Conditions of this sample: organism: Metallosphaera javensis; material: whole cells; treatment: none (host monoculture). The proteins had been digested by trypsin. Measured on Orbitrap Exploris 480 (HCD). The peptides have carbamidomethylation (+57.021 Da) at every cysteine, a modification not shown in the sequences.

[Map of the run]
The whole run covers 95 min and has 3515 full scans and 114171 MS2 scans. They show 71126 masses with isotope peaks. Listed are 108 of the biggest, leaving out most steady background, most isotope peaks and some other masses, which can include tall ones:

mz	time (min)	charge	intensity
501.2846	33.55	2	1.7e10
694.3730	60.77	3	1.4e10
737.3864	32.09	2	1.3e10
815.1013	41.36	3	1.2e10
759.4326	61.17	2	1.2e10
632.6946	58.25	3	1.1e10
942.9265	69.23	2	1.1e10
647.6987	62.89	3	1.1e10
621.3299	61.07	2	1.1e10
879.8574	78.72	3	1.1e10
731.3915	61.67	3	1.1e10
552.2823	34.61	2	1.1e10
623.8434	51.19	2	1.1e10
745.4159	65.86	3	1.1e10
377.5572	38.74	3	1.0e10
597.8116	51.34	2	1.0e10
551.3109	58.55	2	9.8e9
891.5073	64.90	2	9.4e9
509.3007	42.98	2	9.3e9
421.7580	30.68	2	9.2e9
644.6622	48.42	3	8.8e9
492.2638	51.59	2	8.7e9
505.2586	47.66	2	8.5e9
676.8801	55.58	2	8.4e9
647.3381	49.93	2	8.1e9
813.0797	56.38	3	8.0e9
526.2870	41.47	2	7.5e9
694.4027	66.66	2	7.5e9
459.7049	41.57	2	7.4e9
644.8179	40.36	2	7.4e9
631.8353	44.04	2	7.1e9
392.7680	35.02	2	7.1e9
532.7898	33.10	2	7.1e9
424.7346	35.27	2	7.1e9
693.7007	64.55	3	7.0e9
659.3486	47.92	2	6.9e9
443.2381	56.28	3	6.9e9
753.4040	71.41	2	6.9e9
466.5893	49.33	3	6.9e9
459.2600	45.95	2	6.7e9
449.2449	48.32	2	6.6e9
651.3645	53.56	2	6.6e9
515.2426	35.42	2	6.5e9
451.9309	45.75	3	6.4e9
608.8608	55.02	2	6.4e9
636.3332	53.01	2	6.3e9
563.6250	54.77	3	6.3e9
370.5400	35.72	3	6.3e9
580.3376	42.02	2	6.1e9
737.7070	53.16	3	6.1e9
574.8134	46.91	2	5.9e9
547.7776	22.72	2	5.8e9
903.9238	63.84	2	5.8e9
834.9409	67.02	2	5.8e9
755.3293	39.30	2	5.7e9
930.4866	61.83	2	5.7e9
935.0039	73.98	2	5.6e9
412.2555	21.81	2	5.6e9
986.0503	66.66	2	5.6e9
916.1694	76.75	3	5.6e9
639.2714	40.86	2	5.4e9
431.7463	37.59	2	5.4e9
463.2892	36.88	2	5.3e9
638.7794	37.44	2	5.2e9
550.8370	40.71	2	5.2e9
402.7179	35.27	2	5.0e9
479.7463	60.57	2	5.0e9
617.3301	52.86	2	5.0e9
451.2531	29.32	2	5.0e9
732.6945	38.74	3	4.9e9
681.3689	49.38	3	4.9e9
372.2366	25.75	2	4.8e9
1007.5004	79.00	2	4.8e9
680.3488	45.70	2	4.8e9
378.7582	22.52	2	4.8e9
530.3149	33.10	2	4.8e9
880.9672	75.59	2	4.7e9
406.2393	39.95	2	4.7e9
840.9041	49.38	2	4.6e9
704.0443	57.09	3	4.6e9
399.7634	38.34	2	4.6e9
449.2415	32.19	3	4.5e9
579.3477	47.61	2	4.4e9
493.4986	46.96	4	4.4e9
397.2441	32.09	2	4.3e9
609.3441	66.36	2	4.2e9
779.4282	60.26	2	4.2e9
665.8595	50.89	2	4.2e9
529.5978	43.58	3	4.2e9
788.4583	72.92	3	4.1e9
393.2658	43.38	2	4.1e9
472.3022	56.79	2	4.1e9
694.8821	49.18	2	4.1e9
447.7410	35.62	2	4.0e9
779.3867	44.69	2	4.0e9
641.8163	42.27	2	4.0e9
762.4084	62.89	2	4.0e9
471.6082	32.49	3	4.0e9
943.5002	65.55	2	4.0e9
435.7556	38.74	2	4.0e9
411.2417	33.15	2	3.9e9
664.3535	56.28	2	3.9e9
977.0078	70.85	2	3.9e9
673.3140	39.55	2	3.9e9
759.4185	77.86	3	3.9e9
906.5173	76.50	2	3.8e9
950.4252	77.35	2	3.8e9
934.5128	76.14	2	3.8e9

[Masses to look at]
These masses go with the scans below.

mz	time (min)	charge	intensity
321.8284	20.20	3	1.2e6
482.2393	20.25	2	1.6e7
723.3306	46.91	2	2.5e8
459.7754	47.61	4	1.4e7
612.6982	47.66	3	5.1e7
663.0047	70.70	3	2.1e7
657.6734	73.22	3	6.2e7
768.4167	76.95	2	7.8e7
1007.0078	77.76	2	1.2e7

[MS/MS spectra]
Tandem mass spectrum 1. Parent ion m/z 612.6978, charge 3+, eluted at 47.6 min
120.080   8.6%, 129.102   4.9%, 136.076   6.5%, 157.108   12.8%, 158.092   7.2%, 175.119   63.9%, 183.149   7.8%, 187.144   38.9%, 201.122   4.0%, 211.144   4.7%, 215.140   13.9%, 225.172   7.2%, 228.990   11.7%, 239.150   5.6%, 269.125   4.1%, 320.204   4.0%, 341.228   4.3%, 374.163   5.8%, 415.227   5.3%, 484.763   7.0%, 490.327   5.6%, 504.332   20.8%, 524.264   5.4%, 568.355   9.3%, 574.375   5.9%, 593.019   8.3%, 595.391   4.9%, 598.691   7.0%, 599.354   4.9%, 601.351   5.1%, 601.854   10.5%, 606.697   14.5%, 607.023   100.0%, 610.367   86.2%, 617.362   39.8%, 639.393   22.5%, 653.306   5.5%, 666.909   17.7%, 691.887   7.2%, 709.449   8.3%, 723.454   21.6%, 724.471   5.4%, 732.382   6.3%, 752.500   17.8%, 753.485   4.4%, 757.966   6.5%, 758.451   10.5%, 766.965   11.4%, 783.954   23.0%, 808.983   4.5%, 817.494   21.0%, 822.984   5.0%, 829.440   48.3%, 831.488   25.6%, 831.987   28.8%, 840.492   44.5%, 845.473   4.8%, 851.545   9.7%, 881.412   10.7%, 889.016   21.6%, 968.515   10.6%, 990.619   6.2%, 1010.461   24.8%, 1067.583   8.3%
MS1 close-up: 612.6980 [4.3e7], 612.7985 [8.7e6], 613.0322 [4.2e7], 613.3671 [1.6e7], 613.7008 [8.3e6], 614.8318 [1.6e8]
Matched peaks: 175.119 (y1) | 617.362 (y5) | 732.382 (y6) | 829.440 (y7) | 415.227 (y7^2) | 599.354 (y10^2) | 691.887 (y12^2) | 783.954 (y14^2) | 840.492 (y15^2) | 341.228 (b3) | 568.355 (b5) | 639.393 (b6) | 320.204 (b6^2) | 851.545 (b8) | 504.332 (b9^2) | 610.367 (b11^2) | 666.909 (b12^2) | 723.454 (b13^2) | 766.965 (b14^2) | 831.488 (b15^2) | 157.108 (y1-H2O) | 158.092 (y1-NH3) | 374.163 (y3-NH3) | 968.515 (y8-NH3) | 484.763 (y8-NH3^2) | 1067.583 (y9-NH3) | 831.987 (y15-NH3^2) | 990.619 (b9-NH3) | 601.854 (b11-NH3^2) | 757.966 (b14-H2O^2) | 758.451 (b14-NH3^2) | 822.984 (b15-NH3^2) | 606.697 (precursor-H2O^3) | 607.023 (precursor-NH3^3) | 201.122 (IS internal)
Proposed sequence: RLAINALVRPDIISER
Chance of being right: 0.99

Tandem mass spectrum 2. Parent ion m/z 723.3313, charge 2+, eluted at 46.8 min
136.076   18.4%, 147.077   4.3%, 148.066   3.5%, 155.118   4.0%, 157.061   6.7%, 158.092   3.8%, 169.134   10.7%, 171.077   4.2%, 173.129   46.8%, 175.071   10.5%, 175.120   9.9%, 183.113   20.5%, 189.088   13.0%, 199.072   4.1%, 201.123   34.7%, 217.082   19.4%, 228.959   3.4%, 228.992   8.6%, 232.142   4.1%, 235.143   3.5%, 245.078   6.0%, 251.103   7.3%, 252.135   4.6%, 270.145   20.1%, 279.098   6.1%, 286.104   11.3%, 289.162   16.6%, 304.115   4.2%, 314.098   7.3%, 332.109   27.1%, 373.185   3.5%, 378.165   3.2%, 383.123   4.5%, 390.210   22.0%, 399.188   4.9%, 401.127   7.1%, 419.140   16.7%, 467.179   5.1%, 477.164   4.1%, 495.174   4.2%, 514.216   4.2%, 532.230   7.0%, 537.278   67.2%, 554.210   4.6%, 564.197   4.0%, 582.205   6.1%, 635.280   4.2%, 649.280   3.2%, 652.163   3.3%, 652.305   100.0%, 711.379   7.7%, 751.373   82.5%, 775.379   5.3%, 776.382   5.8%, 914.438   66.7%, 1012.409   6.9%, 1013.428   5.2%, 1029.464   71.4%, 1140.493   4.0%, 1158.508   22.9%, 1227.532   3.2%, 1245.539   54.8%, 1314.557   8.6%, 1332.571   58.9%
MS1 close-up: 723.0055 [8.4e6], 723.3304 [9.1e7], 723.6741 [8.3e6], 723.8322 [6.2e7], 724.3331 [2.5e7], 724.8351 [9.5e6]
Matched peaks: none made
Proposed sequence: no reliable match

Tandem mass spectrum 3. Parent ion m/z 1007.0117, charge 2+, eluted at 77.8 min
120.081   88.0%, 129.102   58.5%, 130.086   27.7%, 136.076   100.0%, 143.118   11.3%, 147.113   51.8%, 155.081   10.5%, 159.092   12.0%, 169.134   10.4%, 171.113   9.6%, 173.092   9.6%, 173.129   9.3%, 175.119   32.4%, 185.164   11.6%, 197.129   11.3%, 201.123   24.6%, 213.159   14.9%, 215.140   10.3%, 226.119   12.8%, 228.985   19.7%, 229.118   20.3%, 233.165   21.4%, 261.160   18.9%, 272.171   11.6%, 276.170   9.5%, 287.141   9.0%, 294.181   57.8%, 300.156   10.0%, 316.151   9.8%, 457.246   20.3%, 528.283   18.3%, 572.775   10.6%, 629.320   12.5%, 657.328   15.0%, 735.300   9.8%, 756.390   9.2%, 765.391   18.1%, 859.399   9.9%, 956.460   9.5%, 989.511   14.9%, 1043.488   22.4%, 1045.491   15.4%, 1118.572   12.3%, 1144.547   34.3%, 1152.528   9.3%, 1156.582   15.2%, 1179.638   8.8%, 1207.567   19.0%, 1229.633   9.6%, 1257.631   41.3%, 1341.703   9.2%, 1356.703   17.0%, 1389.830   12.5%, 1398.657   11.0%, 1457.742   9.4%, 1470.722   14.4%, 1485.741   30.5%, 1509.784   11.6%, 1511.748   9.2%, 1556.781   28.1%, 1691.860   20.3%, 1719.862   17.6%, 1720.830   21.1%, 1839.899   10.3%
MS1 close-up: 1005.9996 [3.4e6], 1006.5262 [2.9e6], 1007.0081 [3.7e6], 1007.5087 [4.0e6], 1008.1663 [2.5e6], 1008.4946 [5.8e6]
Matched peaks: 147.113 (y1) | 294.181 (y2) | 457.246 (y3) | 528.283 (y4) | 657.328 (y5) | 756.390 (y6) | 287.141 (b2) | 859.399 (b7) | 1144.547 (b9) | 572.775 (b9^2) | 1257.631 (b10) | 629.320 (b10^2) | 1356.703 (b11) | 1485.741 (b12) | 1556.781 (b13) | 1719.862 (b14) | 129.102 (y1-H2O) | 130.086 (y1-NH3) | 276.170 (y2-H2O) | 1229.633 (a10) | 1457.742 (a12) | 1691.860 (a14) | 173.129 (LS-CO internal) | 185.164 (VI-CO internal) | 201.123 (LS internal) | 213.159 (VI internal) | 229.118 (VE internal) | 300.156 (VEA internal) | 120.081 (imm. F) | 136.076 (imm. Y) | 159.092 (imm. W)
Proposed sequence: [Acetyl]-MLSVDDRWVIVEAYFK
Chance of being right: 0.99

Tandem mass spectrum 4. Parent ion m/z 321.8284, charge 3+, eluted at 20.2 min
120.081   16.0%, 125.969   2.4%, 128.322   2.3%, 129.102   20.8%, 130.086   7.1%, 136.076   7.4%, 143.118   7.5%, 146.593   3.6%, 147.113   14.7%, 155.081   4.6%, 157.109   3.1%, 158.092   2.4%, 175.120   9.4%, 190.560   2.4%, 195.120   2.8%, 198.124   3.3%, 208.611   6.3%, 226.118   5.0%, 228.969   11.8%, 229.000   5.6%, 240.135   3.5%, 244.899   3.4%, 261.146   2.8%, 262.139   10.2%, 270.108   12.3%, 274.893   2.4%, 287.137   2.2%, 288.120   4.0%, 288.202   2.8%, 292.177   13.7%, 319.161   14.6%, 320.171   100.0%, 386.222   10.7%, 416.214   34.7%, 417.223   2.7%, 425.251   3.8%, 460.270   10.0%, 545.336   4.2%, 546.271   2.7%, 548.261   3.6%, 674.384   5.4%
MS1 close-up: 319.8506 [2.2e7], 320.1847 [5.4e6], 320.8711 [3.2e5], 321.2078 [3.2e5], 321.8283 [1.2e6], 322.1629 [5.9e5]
Matched peaks: 147.113 (y1) | 262.139 (y2) | 319.161 (y3) | 416.214 (y4) | 208.611 (y4^2) | 320.171 (b2) | 417.223 (b3) | 548.261 (b4) | 129.102 (y1-H2O) | 130.086 (y1-NH3) | 292.177 (a2) | 155.081 (PG internal) | 270.108 (PGD internal) | 136.076 (imm. Y)
Proposed sequence: RYPMPGDK
Chance of being right: 0.99

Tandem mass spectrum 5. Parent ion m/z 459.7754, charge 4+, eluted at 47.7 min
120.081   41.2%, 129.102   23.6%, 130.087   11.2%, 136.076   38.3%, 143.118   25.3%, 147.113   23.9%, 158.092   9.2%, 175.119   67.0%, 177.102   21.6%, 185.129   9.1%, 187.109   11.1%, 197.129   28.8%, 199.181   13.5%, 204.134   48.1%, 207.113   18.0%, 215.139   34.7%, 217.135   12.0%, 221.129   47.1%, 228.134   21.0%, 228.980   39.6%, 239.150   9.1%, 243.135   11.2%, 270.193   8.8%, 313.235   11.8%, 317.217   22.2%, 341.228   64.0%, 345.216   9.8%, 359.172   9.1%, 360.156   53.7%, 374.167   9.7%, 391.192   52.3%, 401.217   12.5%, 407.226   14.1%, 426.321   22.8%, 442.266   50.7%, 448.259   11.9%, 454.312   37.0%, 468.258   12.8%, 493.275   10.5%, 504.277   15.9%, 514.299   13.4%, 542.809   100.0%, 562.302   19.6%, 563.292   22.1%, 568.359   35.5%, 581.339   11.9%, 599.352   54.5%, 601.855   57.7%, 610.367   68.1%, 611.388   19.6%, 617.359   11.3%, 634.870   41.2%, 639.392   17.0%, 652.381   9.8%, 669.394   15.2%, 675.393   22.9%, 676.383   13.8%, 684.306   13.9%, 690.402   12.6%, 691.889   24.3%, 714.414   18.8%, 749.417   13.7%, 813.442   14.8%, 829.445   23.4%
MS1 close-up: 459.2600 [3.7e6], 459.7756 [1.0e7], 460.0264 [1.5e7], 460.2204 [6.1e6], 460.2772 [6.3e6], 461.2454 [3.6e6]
Same neutral mass as scan 1, in a different charge state and at about the same time. Shared peaks include that scan's b5, b6, b11^2, y1, y5, y7, y10^2 and y12^2.
Matched peaks: 175.119 (y1) | 391.192 (y3) | 504.277 (y4) | 617.359 (y5) | 829.445 (y7) | 493.275 (y8^2) | 542.809 (y9^2) | 599.352 (y10^2) | 634.870 (y11^2) | 691.889 (y12^2) | 270.193 (b2) | 341.228 (b3) | 454.312 (b4) | 568.359 (b5) | 639.392 (b6) | 610.367 (b11^2) | 158.092 (y1-NH3) | 374.167 (y3-NH3) | 601.855 (b11-NH3^2) | 313.235 (a3) | 426.321 (a4) | 185.129 (LA internal) | 228.134 (IN internal) | 468.258 (VRPD internal)
Proposed sequence: RLAINALVRPDIISER
Chance of being right: 0.99

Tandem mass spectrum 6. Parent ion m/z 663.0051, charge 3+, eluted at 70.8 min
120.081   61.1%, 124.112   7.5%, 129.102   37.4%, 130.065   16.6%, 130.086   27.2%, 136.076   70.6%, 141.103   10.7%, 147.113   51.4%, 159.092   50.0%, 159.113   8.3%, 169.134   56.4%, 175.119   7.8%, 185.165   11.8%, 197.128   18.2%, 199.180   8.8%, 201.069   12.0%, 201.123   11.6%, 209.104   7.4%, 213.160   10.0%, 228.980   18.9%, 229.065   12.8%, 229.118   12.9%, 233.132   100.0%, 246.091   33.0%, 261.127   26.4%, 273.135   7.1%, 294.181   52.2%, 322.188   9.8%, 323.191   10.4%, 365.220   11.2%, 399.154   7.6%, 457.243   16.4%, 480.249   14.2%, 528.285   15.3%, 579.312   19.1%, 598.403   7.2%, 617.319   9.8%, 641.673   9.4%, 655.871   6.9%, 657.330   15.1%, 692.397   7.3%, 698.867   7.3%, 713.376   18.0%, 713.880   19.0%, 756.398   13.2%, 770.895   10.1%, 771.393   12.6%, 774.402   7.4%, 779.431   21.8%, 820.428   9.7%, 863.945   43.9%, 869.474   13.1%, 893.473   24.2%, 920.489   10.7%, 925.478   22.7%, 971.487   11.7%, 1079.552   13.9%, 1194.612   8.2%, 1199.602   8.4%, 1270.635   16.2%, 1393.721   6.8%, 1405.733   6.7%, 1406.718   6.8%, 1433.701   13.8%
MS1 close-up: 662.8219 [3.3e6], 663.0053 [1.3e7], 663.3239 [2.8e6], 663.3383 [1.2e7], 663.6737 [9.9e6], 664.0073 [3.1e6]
Compared with scan 3, this peptide measures about 26.02 Da lighter. Shared peaks include that scan's y1, y2, y3, y4, y5 and y6. Moved by the same mass: that scan's b2 to 261.127.
Matched peaks: 147.113 (y1) | 294.181 (y2) | 457.243 (y3) | 528.285 (y4) | 657.330 (y5) | 756.398 (y6) | 869.474 (y7) | 655.871 (y10^2) | 713.376 (y11^2) | 770.895 (y12^2) | 820.428 (y13^2) | 863.945 (y14^2) | 920.489 (y15^2) | 261.127 (b2) | 129.102 (y1-H2O) | 130.086 (y1-NH3) | 197.128 (b2-CH4SO) | 233.132 (a2) | 641.673 (precursor-CH4SO^3) | 185.165 (VI-CO internal) | 201.123 (LS internal) | 213.160 (VI internal) | 229.118 (VE internal) | 120.081 (imm. F) | 136.076 (imm. Y) | 159.092 (imm. W) | 713.880 (y11^2 iso1) | 771.393 (y12^2 iso1)
Proposed sequence: M[Oxidation]LSVDDRWVIVEAYFK
Chance of being right: 0.99

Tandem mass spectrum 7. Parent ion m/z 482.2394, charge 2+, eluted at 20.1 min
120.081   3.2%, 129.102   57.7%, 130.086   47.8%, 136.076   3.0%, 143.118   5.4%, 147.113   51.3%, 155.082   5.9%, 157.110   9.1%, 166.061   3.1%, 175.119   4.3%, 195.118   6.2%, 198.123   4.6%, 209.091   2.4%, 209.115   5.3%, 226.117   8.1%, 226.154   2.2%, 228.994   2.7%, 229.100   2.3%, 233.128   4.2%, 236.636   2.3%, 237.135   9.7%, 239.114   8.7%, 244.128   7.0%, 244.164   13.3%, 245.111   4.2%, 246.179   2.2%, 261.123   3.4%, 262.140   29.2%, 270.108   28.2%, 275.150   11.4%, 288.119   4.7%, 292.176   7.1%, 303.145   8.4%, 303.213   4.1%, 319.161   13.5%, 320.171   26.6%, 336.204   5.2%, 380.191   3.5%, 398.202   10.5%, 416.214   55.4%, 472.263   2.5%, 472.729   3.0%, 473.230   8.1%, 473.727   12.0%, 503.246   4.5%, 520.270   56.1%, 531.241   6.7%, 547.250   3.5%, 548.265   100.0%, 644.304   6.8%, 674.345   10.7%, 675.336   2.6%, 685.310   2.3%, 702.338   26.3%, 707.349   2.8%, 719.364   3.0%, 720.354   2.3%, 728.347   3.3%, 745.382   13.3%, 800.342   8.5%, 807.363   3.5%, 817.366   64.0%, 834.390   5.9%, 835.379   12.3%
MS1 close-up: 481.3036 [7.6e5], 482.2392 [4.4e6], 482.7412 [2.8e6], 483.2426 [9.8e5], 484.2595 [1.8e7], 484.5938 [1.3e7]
The same neutral mass as scan 4, in a different charge state and at about the same time. Recurring here: that scan's b2, b4, y1, y2, y3 and y4.
Matched peaks: 147.113 (y1) | 262.140 (y2) | 319.161 (y3) | 416.214 (y4) | 547.250 (y5) | 644.304 (y6) | 807.363 (y7) | 320.171 (b2) | 548.265 (b4) | 702.338 (b6) | 817.366 (b7) | 129.102 (y1-H2O) | 130.086 (y1-NH3) | 244.128 (y2-H2O) | 245.111 (y2-NH3) | 398.202 (y4-H2O) | 303.145 (b2-NH3) | 531.241 (b4-NH3) | 685.310 (b6-NH3) | 800.342 (b7-NH3) | 292.176 (a2) | 520.270 (a4) | 674.345 (a6) | 473.230 (precursor-H2O^2) | 473.727 (precursor-NH3^2) | 155.082 (PG internal) | 229.100 (PM internal) | 233.128 (YP-CO internal) | 261.123 (YP internal) | 270.108 (PGD internal) | 136.076 (imm. Y)
Proposed sequence: RYPMPGDK
Chance of being right: 0.99

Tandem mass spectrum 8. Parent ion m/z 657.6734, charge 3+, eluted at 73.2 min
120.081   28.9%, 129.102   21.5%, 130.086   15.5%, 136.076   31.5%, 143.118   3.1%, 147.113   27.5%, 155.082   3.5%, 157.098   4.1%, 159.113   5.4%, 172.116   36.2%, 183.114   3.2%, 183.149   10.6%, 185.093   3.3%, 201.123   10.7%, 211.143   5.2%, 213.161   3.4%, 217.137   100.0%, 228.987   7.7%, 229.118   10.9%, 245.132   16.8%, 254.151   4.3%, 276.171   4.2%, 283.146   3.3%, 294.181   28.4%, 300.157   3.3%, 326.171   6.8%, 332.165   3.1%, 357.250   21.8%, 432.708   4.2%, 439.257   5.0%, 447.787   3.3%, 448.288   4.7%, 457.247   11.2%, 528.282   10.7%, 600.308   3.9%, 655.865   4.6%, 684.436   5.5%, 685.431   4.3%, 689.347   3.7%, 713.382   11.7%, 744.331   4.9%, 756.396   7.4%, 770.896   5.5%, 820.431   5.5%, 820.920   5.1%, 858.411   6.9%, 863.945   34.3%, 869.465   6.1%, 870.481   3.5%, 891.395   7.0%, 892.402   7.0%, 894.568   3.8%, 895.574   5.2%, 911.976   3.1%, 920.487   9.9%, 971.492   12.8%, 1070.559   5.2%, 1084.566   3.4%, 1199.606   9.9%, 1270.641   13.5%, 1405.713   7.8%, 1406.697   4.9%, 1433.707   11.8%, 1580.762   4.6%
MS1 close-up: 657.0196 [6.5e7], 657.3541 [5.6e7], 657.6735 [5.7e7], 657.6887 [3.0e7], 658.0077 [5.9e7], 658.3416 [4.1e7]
Against scan 6, this peptide measures about 16.00 Da lighter. The peaks in common include scan 6's y4, y6, y10^2, y11^2, y12^2, y13^2, y14^2 and y15^2. Moved by the same mass: scan 6's b2 to 245.132.
Matched peaks: 147.113 (y1) | 294.181 (y2) | 457.247 (y3) | 528.282 (y4) | 756.396 (y6) | 655.865 (y10^2) | 713.382 (y11^2) | 770.896 (y12^2) | 820.431 (y13^2) | 863.945 (y14^2) | 920.487 (y15^2) | 245.132 (b2) | 332.165 (b3) | 129.102 (y1-H2O) | 130.086 (y1-NH3) | 276.171 (y2-H2O) | 911.976 (y15-NH3^2) | 217.137 (a2) | 183.114 (LS-H2O internal) | 201.123 (LS internal) | 213.161 (VI internal) | 229.118 (VE internal) | 300.157 (VEA internal) | 120.081 (imm. F) | 136.076 (imm. Y)
Proposed sequence: MLSVDDRWVIVEAYFK
Chance of being right: 0.99

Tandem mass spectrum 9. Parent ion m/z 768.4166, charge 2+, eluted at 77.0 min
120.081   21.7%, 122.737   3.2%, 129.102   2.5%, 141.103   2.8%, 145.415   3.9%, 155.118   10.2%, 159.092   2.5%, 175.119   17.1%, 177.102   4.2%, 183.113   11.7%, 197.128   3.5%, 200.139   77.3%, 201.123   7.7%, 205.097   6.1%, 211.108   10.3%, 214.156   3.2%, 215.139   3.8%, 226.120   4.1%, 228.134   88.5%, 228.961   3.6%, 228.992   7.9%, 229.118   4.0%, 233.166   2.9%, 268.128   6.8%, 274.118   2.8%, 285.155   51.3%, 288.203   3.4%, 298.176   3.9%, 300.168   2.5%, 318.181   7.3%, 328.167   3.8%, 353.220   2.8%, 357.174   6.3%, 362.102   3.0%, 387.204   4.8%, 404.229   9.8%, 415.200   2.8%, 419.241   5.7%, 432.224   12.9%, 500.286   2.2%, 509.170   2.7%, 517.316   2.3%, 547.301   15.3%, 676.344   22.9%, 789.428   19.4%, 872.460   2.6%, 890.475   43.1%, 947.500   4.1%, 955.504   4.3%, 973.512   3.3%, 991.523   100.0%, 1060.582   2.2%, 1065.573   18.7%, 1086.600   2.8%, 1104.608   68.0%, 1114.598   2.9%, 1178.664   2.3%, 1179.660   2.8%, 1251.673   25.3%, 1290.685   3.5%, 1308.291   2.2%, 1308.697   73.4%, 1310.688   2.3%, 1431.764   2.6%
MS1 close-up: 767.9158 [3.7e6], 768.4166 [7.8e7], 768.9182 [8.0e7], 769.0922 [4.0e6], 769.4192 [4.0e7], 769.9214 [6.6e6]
Matched peaks: 175.119 (y1) | 288.203 (y2) | 419.241 (y3) | 547.301 (y4) | 676.344 (y5) | 789.428 (y6) | 890.475 (y7) | 991.523 (y8) | 1104.608 (y9) | 1251.673 (y10) | 1308.697 (y11) | 228.134 (b2) | 285.155 (b3) | 432.224 (b4) | 872.460 (y7-H2O) | 973.512 (y8-H2O) | 1086.600 (y9-H2O) | 1290.685 (y11-H2O) | 211.108 (b2-NH3) | 268.128 (b3-NH3) | 415.200 (b4-NH3) | 200.139 (a2) | 404.229 (a4) | 177.102 (GF-CO internal) | 197.128 (LT-H2O internal) | 205.097 (GF internal) | 215.139 (LT internal) | 318.181 (LGF internal) | 120.081 (imm. F)
Proposed sequence: NLGFLTTIEQMIR
Chance of being right: 0.99

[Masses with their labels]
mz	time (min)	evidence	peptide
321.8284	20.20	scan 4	RYPMPGDK
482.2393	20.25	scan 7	RYPMPGDK
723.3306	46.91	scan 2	unknown
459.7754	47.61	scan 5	RLAINALVRPDIISER
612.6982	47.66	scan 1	RLAINALVRPDIISER
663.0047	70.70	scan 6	M[Oxidation]LSVDDRWVIVEAYFK
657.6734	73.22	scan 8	MLSVDDRWVIVEAYFK
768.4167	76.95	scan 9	NLGFLTTIEQMIR
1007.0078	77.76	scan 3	[Acetyl]-MLSVDDRWVIVEAYFK